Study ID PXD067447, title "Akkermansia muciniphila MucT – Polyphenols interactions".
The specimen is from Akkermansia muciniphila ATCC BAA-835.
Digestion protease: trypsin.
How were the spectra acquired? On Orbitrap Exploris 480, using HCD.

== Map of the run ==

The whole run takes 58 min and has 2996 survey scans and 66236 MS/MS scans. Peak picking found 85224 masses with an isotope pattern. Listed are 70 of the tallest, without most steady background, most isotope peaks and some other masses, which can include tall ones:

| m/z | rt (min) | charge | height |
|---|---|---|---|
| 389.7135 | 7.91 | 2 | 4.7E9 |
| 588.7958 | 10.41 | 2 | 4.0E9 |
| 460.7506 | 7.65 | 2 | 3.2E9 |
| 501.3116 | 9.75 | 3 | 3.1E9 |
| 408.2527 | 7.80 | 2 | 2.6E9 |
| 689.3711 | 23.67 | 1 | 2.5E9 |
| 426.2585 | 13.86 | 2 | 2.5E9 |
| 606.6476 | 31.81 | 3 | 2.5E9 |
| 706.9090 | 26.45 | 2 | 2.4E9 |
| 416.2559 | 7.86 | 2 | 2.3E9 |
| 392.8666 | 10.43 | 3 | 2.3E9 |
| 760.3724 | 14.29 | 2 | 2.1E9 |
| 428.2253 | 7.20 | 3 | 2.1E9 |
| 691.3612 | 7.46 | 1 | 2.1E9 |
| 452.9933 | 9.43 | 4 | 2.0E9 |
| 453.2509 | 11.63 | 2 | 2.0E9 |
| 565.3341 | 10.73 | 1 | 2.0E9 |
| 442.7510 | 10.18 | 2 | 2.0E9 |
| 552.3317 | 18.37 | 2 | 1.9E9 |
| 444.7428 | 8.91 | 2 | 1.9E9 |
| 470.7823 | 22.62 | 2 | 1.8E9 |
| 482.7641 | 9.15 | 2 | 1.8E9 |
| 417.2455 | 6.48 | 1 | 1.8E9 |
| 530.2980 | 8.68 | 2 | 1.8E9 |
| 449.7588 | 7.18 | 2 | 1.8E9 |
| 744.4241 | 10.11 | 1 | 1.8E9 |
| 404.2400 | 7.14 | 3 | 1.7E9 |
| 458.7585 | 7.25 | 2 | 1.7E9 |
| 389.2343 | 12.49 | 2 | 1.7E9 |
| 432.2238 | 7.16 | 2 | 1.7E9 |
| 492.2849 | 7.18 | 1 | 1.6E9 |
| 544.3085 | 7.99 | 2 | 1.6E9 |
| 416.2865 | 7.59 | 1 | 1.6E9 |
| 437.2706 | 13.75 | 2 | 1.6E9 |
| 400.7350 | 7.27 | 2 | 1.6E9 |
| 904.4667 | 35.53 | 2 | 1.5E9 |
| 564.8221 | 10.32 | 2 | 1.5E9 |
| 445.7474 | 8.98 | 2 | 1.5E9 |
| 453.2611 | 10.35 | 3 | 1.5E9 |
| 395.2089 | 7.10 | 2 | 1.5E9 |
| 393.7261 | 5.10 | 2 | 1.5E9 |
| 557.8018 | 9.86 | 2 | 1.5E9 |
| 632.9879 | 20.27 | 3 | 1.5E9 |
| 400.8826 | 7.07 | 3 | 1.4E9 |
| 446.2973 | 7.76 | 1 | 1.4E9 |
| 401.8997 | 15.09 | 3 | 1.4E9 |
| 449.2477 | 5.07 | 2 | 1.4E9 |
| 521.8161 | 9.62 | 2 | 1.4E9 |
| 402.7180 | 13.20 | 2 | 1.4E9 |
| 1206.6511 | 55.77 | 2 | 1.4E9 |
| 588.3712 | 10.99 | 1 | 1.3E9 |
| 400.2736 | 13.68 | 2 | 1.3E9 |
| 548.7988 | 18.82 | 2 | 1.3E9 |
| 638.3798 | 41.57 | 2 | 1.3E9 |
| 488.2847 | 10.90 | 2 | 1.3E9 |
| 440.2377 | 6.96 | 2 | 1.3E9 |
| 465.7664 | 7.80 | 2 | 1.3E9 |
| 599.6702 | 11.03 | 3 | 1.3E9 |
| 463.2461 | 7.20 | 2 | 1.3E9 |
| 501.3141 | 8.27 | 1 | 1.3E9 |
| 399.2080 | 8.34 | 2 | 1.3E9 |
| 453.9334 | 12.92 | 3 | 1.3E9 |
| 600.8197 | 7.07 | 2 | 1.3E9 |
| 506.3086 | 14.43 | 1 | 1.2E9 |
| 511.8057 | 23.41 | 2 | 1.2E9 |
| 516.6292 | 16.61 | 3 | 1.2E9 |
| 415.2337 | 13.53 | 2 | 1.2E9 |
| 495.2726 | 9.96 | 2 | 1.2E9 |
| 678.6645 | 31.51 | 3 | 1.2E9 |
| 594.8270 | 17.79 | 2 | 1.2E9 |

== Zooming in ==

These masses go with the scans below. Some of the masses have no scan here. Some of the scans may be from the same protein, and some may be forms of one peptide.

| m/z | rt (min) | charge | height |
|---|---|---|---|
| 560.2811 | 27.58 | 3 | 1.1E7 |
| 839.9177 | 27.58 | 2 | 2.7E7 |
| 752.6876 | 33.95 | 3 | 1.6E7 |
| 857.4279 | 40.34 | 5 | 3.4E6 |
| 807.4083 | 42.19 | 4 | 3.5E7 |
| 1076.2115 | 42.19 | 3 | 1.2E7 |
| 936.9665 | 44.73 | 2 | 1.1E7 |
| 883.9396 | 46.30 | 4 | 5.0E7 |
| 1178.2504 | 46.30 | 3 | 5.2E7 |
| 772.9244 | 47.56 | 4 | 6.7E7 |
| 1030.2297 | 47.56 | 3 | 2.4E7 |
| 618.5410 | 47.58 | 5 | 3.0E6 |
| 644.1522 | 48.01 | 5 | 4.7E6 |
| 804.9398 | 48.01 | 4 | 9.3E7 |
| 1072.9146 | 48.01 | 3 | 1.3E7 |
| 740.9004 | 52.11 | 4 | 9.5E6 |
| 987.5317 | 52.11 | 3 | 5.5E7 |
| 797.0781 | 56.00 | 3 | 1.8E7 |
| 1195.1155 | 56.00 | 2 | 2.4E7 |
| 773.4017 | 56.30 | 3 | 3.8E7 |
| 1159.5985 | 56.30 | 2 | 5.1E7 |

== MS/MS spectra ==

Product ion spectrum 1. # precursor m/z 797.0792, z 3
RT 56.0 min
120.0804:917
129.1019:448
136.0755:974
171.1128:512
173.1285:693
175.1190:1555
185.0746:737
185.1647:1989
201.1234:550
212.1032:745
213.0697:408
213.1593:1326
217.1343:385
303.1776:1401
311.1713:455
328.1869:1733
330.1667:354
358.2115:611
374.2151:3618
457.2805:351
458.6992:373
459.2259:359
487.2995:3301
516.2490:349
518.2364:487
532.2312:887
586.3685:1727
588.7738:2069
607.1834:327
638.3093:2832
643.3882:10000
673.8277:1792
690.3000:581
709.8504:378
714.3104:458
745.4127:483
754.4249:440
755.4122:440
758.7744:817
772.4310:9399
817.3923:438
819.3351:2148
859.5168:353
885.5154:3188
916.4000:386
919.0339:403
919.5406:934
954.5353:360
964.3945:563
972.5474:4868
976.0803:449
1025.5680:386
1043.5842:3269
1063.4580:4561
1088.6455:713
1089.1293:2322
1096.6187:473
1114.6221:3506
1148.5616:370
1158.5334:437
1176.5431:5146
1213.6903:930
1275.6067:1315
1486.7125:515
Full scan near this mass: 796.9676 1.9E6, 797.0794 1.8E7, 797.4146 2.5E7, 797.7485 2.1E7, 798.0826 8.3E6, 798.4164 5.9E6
What it could be:
  LVDMGC[Propionamide]EPFLVAASLEGVLAQR	90%
Protein: Type II secretion system protein E (Amuc_1585, B2ULL8)
Marked peaks: 120.0804 [immonium F], 171.1128 [internal VA], 173.1285 [internal SL-CO], 175.1190 [y1], 185.1647 [a2], 201.1234 [internal SL], 213.1593 [b2], 303.1776 [y2], 328.1869 [b3], 330.1667 [internal SLE], 358.2115 [internal PFL], 374.2151 [y3], 457.2805 [internal PFLV], 459.2259 [b4], 487.2995 [y4], 516.2490 [b5], 586.3685 [y5], 643.3882 [y6], 690.3000 [b6], 754.4249 [y7-H2O], 755.4122 [y7-NH3], 772.4310 [y7], 819.3351 [b7], 885.5154 [y8], 954.5353 [y9-H2O], 972.5474 [y9], 1025.5680 [y10-H2O], 1043.5842 [y10], 1063.4580 [b9], 1096.6187 [y11-H2O], 1114.6221 [y11], 1158.5334 [b10-H2O], 1176.5431 [b10], 1213.6903 [y12], 1275.6067 [b11], 1486.7125 [b14-H2O]

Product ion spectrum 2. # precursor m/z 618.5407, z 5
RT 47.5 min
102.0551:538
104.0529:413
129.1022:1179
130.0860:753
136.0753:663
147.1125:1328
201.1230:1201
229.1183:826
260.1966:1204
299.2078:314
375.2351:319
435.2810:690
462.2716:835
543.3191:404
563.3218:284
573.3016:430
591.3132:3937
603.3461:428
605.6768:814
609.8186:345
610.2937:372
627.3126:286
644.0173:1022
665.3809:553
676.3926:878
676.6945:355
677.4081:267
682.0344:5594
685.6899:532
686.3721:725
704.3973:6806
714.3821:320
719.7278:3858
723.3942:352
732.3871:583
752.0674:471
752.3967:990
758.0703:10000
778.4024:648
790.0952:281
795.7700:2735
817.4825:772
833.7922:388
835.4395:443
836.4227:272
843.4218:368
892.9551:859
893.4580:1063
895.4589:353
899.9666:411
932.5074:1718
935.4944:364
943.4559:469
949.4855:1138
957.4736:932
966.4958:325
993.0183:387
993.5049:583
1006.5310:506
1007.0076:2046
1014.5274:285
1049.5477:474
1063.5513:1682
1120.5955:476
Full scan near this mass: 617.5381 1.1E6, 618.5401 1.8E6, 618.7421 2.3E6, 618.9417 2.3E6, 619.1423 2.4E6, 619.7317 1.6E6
What it could be:
  KGIYELLDINDTLRDMITDRAPSVVLK	99%
Protein: Type II secretion system protein E (Amuc_1585, B2ULL8)
Marked peaks: 102.0551 [immonium E], 104.0529 [immonium M], 129.1022 [y1-H2O], 130.0860 [y1-NH3], 136.0753 [immonium Y], 147.1125 [y1], 201.1230 [internal LD-CO], 229.1183 [internal LD], 260.1966 [y2], 299.2078 [b3], 435.2810 [y8 2+], 462.2716 [b4], 543.3191 [y10 2+], 563.3218 [a5], 573.3016 [b5-H2O], 591.3132 [b5], 605.6768 [y16 3+], 644.0173 [y17 3+], 665.3809 [y12 2+], 682.0344 [y18 3+], 704.3973 [b6], 714.3821 [y13-NH3 2+], 719.7278 [y19 3+], 758.0703 [y20 3+], 795.7700 [y21 3+], 817.4825 [b7], 932.5074 [b8]

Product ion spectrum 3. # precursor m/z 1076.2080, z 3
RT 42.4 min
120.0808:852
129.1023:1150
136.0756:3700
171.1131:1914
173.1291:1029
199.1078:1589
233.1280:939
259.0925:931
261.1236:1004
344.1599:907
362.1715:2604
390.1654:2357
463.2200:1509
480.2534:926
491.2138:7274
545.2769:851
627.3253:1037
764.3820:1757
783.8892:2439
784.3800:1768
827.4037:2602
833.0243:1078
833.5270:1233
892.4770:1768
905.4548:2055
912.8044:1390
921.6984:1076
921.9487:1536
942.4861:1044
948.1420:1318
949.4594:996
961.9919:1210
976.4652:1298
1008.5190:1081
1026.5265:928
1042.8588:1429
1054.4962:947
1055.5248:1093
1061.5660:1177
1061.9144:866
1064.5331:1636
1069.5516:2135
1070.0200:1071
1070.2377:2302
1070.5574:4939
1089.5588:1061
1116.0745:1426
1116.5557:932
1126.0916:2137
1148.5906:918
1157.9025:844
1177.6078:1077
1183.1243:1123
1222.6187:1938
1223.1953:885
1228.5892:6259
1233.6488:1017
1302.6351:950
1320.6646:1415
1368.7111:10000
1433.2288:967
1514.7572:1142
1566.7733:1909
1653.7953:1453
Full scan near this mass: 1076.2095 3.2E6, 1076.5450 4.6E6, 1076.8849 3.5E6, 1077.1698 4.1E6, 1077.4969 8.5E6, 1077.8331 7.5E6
What it could be:
  TPYEPSSTILSQLGVSPYELGDKHFFTGR	99%
Protein: Type II secretion system protein E (Amuc_1585, B2ULL8)
Marked peaks: 120.0808 [immonium F], 136.0756 [immonium Y], 171.1131 [a2], 199.1078 [b2], 233.1280 [internal PY-CO], 261.1236 [internal PY], 344.1599 [b3-H2O], 362.1715 [b3], 390.1654 [internal PYE], 463.2200 [a4], 480.2534 [y4], 491.2138 [b4], 627.3253 [y5], 764.3820 [y6], 783.8892 [y13 2+], 827.4037 [y14 2+], 892.4770 [y7], 905.4548 [y16 2+], 961.9919 [y17 2+], 976.4652 [b9], 1064.5331 [y9], 1069.5516 [y19 2+], 1089.5588 [b10], 1126.0916 [y20 2+], 1177.6078 [y10], 1368.7111 [y25 2+], 1433.2288 [y26 2+], 1514.7572 [y27 2+], 1566.7733 [y13], 1653.7953 [y14]

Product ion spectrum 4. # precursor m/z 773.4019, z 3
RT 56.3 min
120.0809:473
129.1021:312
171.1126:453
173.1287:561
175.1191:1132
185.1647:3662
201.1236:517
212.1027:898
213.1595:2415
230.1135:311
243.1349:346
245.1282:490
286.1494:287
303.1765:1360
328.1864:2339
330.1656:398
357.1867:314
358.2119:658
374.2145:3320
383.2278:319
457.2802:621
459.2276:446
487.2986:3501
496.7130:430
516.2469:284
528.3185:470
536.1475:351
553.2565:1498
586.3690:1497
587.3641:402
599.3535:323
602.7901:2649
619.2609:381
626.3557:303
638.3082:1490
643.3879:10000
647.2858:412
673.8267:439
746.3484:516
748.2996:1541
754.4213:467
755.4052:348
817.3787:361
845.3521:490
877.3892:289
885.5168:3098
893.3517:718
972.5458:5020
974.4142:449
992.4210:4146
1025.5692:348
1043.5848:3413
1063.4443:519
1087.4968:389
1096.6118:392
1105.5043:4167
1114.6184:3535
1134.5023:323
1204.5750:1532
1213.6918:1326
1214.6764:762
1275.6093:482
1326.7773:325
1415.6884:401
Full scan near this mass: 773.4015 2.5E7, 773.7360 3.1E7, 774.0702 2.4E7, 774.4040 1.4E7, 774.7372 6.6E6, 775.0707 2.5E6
Compared with scan 1, the neutral mass is about 71.03 Da lighter. Shared peaks include scan 1's y4, y5, y6, y8, y9, y10, y11 and y12. Shifted by that mass: that scan's b6 to 619.2609, b7 to 748.2996, b9 to 992.4210, b10 to 1105.5043, b11 to 1204.5750.
What it could be:
  LVDMGCEPFLVAASLEGVLAQR	99%
Protein: Type II secretion system protein E (Amuc_1585, B2ULL8)
Marked peaks: 120.0809 [immonium F], 171.1126 [internal VA], 173.1287 [internal SL-CO], 175.1191 [y1], 185.1647 [a2], 201.1236 [internal SL], 212.1027 [internal AAS-H2O], 213.1595 [b2], 230.1135 [internal AAS], 243.1349 [internal LE], 245.1282 [internal PF], 286.1494 [y2-NH3], 303.1765 [y2], 328.1864 [b3], 330.1656 [internal SLE], 357.1867 [y3-NH3], 358.2119 [internal PFL], 374.2145 [y3], 457.2802 [internal PFLV], 459.2276 [b4], 487.2986 [y4], 516.2469 [b5], 528.3185 [internal PFLVA], 586.3690 [y5], 599.3535 [internal PFLVAA], 619.2609 [b6], 626.3557 [y6-NH3], 643.3879 [y6], 748.2996 [b7], 754.4213 [y7-H2O], 755.4052 [y7-NH3], 845.3521 [b8], 885.5168 [y8], 972.5458 [y9], 974.4142 [b9-H2O], 992.4210 [b9], 1025.5692 [y10-H2O], 1043.5848 [y10], 1087.4968 [b10-H2O], 1096.6118 [y11-H2O], 1105.5043 [b10], 1114.6184 [y11], 1204.5750 [b11], 1213.6918 [y12], 1275.6093 [b12], 1326.7773 [y13]

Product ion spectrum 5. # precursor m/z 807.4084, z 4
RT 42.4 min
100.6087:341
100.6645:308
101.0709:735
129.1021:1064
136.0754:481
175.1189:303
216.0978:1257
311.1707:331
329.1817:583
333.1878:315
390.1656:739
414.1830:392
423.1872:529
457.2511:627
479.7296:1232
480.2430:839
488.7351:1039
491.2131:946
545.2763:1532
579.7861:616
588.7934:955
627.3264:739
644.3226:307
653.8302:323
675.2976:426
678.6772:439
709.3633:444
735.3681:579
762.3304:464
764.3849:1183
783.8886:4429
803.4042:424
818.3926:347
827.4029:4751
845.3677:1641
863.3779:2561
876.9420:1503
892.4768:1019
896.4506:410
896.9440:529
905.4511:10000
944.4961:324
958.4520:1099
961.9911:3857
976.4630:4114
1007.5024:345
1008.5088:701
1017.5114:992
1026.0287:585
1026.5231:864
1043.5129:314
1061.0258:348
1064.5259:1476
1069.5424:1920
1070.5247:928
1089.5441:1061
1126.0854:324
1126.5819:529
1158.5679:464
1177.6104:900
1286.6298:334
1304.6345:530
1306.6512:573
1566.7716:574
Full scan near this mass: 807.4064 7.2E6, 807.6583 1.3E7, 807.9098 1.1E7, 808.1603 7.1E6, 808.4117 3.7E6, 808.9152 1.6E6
Same neutral mass as scan 3, at another charge and at about the same time. The peaks in common include scan 3's y10, y13, y13 2+, y14 2+, y16 2+, y17 2+, y19 2+ and y20 2+.
What it could be:
  TPYEPSSTILSQLGVSPYELGDKHFFTGR	80%
  PTYEPSSTILSQLGVSPYELGDKHFFTGR	15%
Protein: Type II secretion system protein E (Amuc_1585, B2ULL8), if the peptide is right
Marked peaks (best match): 101.0709 [immonium Q], 136.0754 [immonium Y], 175.1189 [y1], 216.0978 [internal SQ], 311.1707 [internal LSQ-H2O], 329.1817 [internal LSQ], 333.1878 [y3], 390.1656 [internal PYE], 491.2131 [b4], 627.3264 [y5], 653.8302 [y11 2+], 675.2976 [b6], 735.3681 [y12 2+], 762.3304 [b7], 764.3849 [y6], 783.8886 [y13 2+], 818.3926 [y14-H2O 2+], 827.4029 [y14 2+], 845.3677 [b8-H2O], 863.3779 [b8], 876.9420 [y15 2+], 892.4768 [y7], 896.4506 [y16-H2O 2+], 896.9440 [y16-NH3 2+], 905.4511 [y16 2+], 958.4520 [b9-H2O], 961.9911 [y17 2+], 976.4630 [b9], 1007.5024 [y8], 1017.5114 [y18-NH3 2+], 1026.0287 [y18 2+], 1026.5231 [y18 2+ isotope], 1061.0258 [y19-NH3 2+], 1064.5259 [y9], 1069.5424 [y19 2+], 1089.5441 [b10], 1126.0854 [y20 2+], 1126.5819 [y20 2+ isotope], 1158.5679 [b11-H2O], 1177.6104 [y10], 1286.6298 [b12-H2O], 1304.6345 [b12], 1306.6512 [y11], 1566.7716 [y13]

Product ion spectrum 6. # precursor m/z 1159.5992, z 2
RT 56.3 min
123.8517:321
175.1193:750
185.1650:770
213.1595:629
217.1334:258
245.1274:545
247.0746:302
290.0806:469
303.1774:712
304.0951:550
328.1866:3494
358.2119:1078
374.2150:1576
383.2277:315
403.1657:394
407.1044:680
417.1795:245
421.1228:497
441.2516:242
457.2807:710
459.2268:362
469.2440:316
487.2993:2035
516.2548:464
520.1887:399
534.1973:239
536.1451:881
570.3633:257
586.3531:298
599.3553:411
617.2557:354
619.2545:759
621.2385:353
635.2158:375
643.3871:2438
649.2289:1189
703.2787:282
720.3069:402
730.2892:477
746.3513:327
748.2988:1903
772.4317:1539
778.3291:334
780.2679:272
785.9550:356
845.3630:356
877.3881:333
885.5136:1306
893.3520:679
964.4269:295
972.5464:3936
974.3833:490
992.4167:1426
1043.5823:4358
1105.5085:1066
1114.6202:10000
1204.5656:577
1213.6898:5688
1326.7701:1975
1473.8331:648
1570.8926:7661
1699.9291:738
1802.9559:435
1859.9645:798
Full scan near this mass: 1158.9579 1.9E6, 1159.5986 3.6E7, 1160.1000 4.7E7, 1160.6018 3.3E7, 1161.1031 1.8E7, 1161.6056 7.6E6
The same neutral mass as scan 4, at another charge and at about the same time. Recurring here: scan 4's y4, y6, y8, y9, y10, y11, y12 and y13.
What it could be:
  LVDMGCEPFLVAASLEGVLAQR	99%
Protein: Type II secretion system protein E (Amuc_1585, B2ULL8)
Marked peaks: 175.1193 [y1], 185.1650 [a2], 213.1595 [b2], 217.1334 [internal PF-CO], 245.1274 [internal PF], 247.0746 [internal DM], 290.0806 [internal GCE], 303.1774 [y2], 304.0951 [internal DMG], 328.1866 [b3], 358.2119 [internal PFL], 374.2150 [y3], 403.1657 [internal VDMG], 407.1044 [internal DMGC], 421.1228 [internal MGCE], 457.2807 [internal PFLV], 459.2268 [b4], 487.2993 [y4], 516.2548 [b5], 599.3553 [internal PFLVAA], 619.2545 [b6], 643.3871 [y6], 720.3069 [a7], 730.2892 [b7-H2O], 748.2988 [b7], 772.4317 [y7], 785.9550 [y15 2+], 885.5136 [y8], 964.4269 [a9], 972.5464 [y9], 992.4167 [b9], 1043.5823 [y10], 1105.5085 [b10], 1114.6202 [y11], 1204.5656 [b11], 1213.6898 [y12], 1326.7701 [y13], 1473.8331 [y14], 1570.8926 [y15], 1699.9291 [y16], 1802.9559 [y17], 1859.9645 [y18]

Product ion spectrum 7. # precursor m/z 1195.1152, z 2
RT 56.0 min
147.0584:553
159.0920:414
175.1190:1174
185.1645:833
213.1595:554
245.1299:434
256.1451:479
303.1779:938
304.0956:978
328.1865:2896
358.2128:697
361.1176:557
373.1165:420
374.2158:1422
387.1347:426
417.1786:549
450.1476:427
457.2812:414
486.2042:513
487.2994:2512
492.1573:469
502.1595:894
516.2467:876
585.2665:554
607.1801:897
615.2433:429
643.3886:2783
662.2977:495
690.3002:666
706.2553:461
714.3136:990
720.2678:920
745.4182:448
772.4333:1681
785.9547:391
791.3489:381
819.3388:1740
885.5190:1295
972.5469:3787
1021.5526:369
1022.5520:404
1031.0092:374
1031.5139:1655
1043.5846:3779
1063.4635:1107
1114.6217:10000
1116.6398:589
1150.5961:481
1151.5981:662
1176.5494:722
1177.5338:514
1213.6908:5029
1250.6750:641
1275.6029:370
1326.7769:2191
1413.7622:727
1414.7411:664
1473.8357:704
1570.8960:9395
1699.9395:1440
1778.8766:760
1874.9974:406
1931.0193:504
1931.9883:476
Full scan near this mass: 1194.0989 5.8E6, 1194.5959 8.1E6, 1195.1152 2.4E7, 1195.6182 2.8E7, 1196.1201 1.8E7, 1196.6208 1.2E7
Same neutral mass as scan 1, in a different charge state and at about the same time. Recurring here: scan 1's y4, y6, y7, y8, y9, y10, y11 and y12.
What it could be:
  LVDMGC[Propionamide]EPFLVAASLEGVLAQR	90%
Protein: Type II secretion system protein E (Amuc_1585, B2ULL8)
Marked peaks: 175.1190 [y1], 185.1645 [a2], 213.1595 [b2], 245.1299 [internal PF], 303.1779 [y2], 304.0956 [internal C[Propionamide]E], 328.1865 [b3], 358.2128 [internal PFL], 361.1176 [internal GC[Propionamide]E], 374.2158 [y3], 457.2812 [internal PFLV], 487.2994 [y4], 492.1573 [internal MGC[Propionamide]E], 516.2467 [b5], 643.3886 [y6], 662.2977 [a6], 690.3002 [b6], 772.4333 [y7], 785.9547 [y15 2+], 791.3489 [a7], 819.3388 [b7], 885.5190 [y8], 972.5469 [y9], 1043.5846 [y10], 1063.4635 [b9], 1114.6217 [y11], 1176.5494 [b10], 1213.6908 [y12], 1275.6029 [b11], 1326.7769 [y13], 1473.8357 [y14], 1570.8960 [y15], 1699.9395 [y16], 1931.0193 [y18]

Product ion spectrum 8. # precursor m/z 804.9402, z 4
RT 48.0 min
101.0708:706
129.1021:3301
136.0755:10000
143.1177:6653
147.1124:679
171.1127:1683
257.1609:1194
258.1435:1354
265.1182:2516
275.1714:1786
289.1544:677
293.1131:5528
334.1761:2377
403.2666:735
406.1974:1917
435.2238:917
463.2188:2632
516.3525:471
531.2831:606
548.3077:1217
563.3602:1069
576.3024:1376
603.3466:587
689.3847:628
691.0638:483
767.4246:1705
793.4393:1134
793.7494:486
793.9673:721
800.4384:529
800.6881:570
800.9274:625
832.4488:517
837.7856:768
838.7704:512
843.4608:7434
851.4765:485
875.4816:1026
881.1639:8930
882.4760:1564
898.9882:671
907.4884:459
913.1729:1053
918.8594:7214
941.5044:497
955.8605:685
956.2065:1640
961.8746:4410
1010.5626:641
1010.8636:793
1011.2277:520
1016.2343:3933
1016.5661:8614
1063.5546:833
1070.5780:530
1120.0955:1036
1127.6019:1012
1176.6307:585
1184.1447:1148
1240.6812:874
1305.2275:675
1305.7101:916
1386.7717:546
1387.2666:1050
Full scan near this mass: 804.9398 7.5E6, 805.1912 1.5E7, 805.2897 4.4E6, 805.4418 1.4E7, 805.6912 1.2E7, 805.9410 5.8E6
What it could be:
  GIYELLDINDTLRDMITDRAPSVVLKQK	90%
Protein: Type II secretion system protein E (Amuc_1585, B2ULL8)
Marked peaks: 101.0708 [immonium Q], 129.1021 [y1-H2O], 136.0755 [immonium Y], 143.1177 [a2], 147.1124 [y1], 171.1127 [b2], 257.1609 [y2-H2O], 258.1435 [y2-NH3], 265.1182 [internal YE-CO], 275.1714 [y2], 293.1131 [internal YE], 334.1761 [b3], 403.2666 [y3], 406.1974 [internal IYE], 435.2238 [a4], 463.2188 [b4], 516.3525 [y4], 548.3077 [a5], 563.3602 [y10 2+], 576.3024 [b5], 689.3847 [b6], 691.0638 [y18 3+], 767.4246 [y20 3+], 800.4384 [prec-H2O 4+], 800.6881 [prec-NH3 4+], 843.4608 [y22 3+], 881.1639 [y23 3+], 918.8594 [y24 3+], 961.8746 [y25 3+]

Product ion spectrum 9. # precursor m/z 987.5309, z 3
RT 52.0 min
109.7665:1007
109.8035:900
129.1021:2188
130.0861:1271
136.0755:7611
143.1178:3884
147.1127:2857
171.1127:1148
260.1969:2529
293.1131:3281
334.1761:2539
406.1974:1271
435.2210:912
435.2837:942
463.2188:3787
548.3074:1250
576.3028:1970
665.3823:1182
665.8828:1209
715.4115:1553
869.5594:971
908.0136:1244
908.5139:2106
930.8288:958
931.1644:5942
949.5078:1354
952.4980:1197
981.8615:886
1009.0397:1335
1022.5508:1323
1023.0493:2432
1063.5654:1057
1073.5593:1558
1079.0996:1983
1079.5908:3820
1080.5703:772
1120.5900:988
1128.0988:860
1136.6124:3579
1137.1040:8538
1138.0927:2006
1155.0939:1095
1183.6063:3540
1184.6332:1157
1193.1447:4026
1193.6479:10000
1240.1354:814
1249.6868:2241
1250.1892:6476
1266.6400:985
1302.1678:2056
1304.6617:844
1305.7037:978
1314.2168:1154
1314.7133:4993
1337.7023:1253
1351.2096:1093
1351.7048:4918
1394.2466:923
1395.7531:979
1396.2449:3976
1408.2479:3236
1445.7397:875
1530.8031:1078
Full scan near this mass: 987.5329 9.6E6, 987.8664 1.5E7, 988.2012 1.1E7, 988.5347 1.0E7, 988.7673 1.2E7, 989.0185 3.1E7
Relative to scan 2, this peptide measures about 128.10 Da lighter. The peaks in common include that scan's y1, y2, y8 2+ and y12 2+. Moved by the same mass: that scan's b3 to 171.1127 (b2 here), b4 to 334.1761 (b3 here), b5 to 463.2188 (b4 here), b6 to 576.3028 (b5 here).
What it could be:
  GIYELLDINDTLRDMITDRAPSVVLK	90%
Protein: Type II secretion system protein E (Amuc_1585, B2ULL8)
Marked peaks: 129.1021 [y1-H2O], 130.0861 [y1-NH3], 136.0755 [immonium Y], 143.1178 [a2], 147.1127 [y1], 171.1127 [b2], 260.1969 [y2], 334.1761 [b3], 406.1974 [internal IYE], 435.2210 [a4], 435.2837 [y8 2+], 463.2188 [b4], 548.3074 [a5], 576.3028 [b5], 665.3823 [y12 2+], 665.8828 [y12 2+ isotope], 869.5594 [y8], 908.0136 [y16 2+], 908.5139 [y16 2+ isotope], 930.8288 [y24 3+], 981.8615 [prec-NH3 3+], 1022.5508 [y18 2+], 1023.0493 [y18 2+ isotope], 1079.0996 [y19 2+], 1128.0988 [y20-NH3 2+], 1136.6124 [y20 2+], 1184.6332 [y21-NH3 2+], 1193.1447 [y21 2+], 1193.6479 [y21 2+ isotope], 1249.6868 [y22 2+], 1250.1892 [y22 2+ isotope], 1305.7037 [y23-NH3 2+], 1314.2168 [y23 2+], 1351.2096 [b24 2+], 1395.7531 [y24 2+]

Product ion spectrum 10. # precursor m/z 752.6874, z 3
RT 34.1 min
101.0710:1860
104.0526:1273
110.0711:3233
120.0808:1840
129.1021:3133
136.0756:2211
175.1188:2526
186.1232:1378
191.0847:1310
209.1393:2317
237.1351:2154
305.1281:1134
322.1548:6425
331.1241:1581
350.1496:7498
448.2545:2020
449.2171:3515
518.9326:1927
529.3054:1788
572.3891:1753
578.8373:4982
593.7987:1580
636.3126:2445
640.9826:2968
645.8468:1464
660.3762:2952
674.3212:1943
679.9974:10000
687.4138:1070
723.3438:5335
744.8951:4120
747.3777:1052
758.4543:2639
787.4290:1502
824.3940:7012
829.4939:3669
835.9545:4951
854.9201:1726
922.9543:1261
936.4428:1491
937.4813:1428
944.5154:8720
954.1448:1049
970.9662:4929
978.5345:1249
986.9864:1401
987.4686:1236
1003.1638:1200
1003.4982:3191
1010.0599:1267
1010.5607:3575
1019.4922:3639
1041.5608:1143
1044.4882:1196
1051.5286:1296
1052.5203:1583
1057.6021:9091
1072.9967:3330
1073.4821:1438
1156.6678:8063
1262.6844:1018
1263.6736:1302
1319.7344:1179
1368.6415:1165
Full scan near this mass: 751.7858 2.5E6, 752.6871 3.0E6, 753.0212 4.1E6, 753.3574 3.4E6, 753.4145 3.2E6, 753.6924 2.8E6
What it could be: not identified

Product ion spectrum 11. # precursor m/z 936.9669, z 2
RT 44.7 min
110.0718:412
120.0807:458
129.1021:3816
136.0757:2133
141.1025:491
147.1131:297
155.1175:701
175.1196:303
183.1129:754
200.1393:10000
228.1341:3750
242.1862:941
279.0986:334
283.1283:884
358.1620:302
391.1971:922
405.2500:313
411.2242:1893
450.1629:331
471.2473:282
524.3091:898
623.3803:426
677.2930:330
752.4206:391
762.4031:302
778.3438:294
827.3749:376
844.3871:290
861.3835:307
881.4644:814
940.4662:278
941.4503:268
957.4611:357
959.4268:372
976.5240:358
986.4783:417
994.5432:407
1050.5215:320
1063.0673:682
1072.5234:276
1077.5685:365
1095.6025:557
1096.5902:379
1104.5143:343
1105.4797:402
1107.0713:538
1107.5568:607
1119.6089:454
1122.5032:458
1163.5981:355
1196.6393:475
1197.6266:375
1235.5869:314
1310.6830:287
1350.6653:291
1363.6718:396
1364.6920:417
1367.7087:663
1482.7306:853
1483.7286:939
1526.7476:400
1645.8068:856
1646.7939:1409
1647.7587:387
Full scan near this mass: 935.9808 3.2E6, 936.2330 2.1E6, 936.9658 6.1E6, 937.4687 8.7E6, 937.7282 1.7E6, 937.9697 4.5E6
What it could be:
  NIYDGNTTIEEVLKYT	99%
Protein: Type II secretion system protein E (Amuc_1585, B2ULL8)
Marked peaks: 136.0757 [immonium Y], 200.1393 [a2], 228.1341 [b2], 242.1862 [internal LK], 279.0986 [internal YD], 283.1283 [y2], 358.1620 [internal EEV], 391.1971 [b3], 405.2500 [internal LKY], 411.2242 [y3], 450.1629 [internal YDGN], 471.2473 [internal IEEV], 524.3091 [y4], 623.3803 [y5], 677.2930 [b6], 752.4206 [y6], 778.3438 [b7], 861.3835 [b8-H2O], 881.4644 [y7], 976.5240 [y8-H2O], 994.5432 [y8], 1077.5685 [y9-H2O], 1095.6025 [y9], 1196.6393 [y10], 1310.6830 [y11], 1350.6653 [y12-NH3], 1367.7087 [y12], 1482.7306 [y13], 1483.7286 [y13 isotope], 1645.8068 [y14]

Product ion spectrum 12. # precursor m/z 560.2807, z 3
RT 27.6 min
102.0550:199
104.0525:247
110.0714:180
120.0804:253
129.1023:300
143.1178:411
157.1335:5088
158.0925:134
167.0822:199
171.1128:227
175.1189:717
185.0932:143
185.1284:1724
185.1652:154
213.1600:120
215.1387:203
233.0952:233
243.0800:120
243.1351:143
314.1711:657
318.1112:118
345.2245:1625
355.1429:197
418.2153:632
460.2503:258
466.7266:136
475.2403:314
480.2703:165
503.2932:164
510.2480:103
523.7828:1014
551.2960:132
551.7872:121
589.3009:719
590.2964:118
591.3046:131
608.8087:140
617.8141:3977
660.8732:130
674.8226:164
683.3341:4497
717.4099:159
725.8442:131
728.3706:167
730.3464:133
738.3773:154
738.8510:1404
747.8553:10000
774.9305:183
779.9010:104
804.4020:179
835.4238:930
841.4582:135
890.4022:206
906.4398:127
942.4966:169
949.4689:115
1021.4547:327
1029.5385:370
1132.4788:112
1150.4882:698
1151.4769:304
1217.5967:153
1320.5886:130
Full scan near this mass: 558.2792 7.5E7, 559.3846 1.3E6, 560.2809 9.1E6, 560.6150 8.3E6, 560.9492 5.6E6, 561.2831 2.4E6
What it could be:
  AIEMGMSTLREDGLR	99%
Protein: Type II secretion system protein E (Amuc_1585, B2ULL8)
Marked peaks: 102.0550 [immonium E], 104.0525 [immonium M], 143.1178 [internal GL-CO], 157.1335 [a2], 158.0925 [y1-NH3], 171.1128 [internal GL], 175.1189 [y1], 185.1284 [b2], 215.1387 [internal TL], 243.1351 [internal IE], 314.1711 [b3], 318.1112 [internal EMG], 345.2245 [y3], 460.2503 [y4], 480.2703 [y8 2+], 523.7828 [y9 2+], 608.8087 [y11-H2O 2+], 617.8141 [y11 2+], 674.8226 [y12-NH3 2+], 683.3341 [y12 2+], 728.3706 [y6-NH3], 738.8510 [y13-H2O 2+], 747.8553 [y13 2+], 804.4020 [y14 2+], 841.4582 [y7-NH3], 942.4966 [y8-NH3], 1029.5385 [y9-NH3], 1217.5967 [y11-NH3]

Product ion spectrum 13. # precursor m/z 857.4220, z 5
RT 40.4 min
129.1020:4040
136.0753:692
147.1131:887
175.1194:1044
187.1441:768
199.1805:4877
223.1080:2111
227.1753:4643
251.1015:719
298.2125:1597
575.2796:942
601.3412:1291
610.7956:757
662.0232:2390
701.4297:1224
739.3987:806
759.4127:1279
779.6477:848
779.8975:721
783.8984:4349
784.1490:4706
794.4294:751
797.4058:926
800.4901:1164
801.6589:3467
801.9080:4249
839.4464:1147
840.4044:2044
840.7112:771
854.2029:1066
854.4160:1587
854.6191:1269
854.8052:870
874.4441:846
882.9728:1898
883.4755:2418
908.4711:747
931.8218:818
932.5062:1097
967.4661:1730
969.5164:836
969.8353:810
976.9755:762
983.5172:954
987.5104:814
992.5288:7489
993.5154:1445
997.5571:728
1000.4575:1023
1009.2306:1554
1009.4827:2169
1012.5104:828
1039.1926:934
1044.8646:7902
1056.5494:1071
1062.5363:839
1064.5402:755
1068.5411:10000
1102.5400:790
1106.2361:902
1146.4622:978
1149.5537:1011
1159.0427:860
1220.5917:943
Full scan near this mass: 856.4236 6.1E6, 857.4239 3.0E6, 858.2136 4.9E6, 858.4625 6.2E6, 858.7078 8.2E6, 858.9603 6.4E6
What it could be: not identified

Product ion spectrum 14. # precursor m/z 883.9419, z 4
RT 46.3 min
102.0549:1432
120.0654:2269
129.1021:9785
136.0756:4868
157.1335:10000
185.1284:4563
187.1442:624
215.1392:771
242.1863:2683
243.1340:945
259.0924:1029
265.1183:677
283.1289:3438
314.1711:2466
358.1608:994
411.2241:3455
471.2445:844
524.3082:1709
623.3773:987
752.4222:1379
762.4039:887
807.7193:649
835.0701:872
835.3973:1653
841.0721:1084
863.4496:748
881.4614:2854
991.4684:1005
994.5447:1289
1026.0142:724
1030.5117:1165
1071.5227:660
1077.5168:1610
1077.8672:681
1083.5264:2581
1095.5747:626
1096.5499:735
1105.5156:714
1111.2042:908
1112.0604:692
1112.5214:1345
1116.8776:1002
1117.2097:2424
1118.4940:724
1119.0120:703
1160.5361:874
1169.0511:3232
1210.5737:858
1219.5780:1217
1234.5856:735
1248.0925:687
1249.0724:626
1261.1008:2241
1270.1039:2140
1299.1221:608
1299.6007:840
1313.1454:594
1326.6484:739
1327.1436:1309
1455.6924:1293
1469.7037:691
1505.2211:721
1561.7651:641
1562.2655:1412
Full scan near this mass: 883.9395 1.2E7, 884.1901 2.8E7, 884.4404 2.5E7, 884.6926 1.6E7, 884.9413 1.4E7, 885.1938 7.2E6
Compared with scan 11, this peptide measures about 1659.82 Da heavier. Shared peaks include scan 11's y2, y3, y4, y5, y6, y7 and y8.
What it could be:
  AIEMGMSTLREDGLRNIYDGNTTIEEVLKYT	99%
Protein: Type II secretion system protein E (Amuc_1585, B2ULL8)
Marked peaks: 102.0549 [y1-H2O], 120.0654 [y1], 136.0756 [immonium Y], 157.1335 [a2], 185.1284 [b2], 187.1442 [internal TL-CO], 215.1392 [internal TL], 242.1863 [internal LK], 243.1340 [internal IE], 259.0924 [internal EE], 265.1183 [y2-H2O], 283.1289 [y2], 314.1711 [b3], 358.1608 [internal EEV], 411.2241 [y3], 471.2445 [internal IEEV], 524.3082 [y4], 623.3773 [y5], 752.4222 [y6], 863.4496 [y7-H2O], 881.4614 [y7], 994.5447 [y8], 1026.0142 [b18 2+], 1083.5264 [b19 2+], 1116.8776 [y29 3+], 1117.2097 [y29 3+ isotope], 1160.5361 [b21-NH3 2+], 1169.0511 [b21 2+], 1210.5737 [b22-H2O 2+], 1219.5780 [b11], 1261.1008 [b23-H2O 2+], 1270.1039 [b23 2+], 1326.6484 [b24 2+], 1327.1436 [b24 2+ isotope], 1455.6924 [b26 2+], 1505.2211 [b27 2+], 1561.7651 [b28 2+], 1562.2655 [b28 2+ isotope]

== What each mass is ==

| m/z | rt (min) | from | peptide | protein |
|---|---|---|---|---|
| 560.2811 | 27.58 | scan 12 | AIEMGMSTLREDGLR | Type II secretion system protein E (B2ULL8) |
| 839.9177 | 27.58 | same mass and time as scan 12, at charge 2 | AIEMGMSTLREDGLR | Type II secretion system protein E (B2ULL8) |
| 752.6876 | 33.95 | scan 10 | unknown | - |
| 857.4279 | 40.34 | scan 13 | unknown | - |
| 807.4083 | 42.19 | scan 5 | TPYEPSSTILSQLGVSPYELGDKHFFTGR (uncertain) | Type II secretion system protein E (B2ULL8), if the peptide is right |
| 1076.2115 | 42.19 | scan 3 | TPYEPSSTILSQLGVSPYELGDKHFFTGR | Type II secretion system protein E (B2ULL8) |
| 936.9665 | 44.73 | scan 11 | NIYDGNTTIEEVLKYT | Type II secretion system protein E (B2ULL8) |
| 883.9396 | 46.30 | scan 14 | AIEMGMSTLREDGLRNIYDGNTTIEEVLKYT | Type II secretion system protein E (B2ULL8) |
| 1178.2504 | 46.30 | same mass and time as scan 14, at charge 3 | AIEMGMSTLREDGLRNIYDGNTTIEEVLKYT | Type II secretion system protein E (B2ULL8) |
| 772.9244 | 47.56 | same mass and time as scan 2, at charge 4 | KGIYELLDINDTLRDMITDRAPSVVLK | Type II secretion system protein E (B2ULL8) |
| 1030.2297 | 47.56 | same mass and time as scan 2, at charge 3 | KGIYELLDINDTLRDMITDRAPSVVLK | Type II secretion system protein E (B2ULL8) |
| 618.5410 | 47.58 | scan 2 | KGIYELLDINDTLRDMITDRAPSVVLK | Type II secretion system protein E (B2ULL8) |
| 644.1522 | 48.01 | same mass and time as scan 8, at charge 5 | GIYELLDINDTLRDMITDRAPSVVLKQK | Type II secretion system protein E (B2ULL8) |
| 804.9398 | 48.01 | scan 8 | GIYELLDINDTLRDMITDRAPSVVLKQK | Type II secretion system protein E (B2ULL8) |
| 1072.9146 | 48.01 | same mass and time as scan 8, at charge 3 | GIYELLDINDTLRDMITDRAPSVVLKQK | Type II secretion system protein E (B2ULL8) |
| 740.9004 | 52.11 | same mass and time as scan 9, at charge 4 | GIYELLDINDTLRDMITDRAPSVVLK | Type II secretion system protein E (B2ULL8) |
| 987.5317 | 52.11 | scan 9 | GIYELLDINDTLRDMITDRAPSVVLK | Type II secretion system protein E (B2ULL8) |
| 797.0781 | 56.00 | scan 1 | LVDMGC[Propionamide]EPFLVAASLEGVLAQR | Type II secretion system protein E (B2ULL8) |
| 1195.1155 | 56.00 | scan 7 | LVDMGC[Propionamide]EPFLVAASLEGVLAQR | Type II secretion system protein E (B2ULL8) |
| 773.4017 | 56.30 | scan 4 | LVDMGCEPFLVAASLEGVLAQR | Type II secretion system protein E (B2ULL8) |
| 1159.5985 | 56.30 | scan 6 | LVDMGCEPFLVAASLEGVLAQR | Type II secretion system protein E (B2ULL8) |

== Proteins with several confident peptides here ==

- Scans 1, 2, 3, 4, 6, 7, 8, 9, 11, 12 and 14: 8 peptides of Type II secretion system protein E (Amuc_1585, B2ULL8). These scans cover residues 419-440, 451-479 and 493-552 of its 552 residues. Scan 5 may belong here too.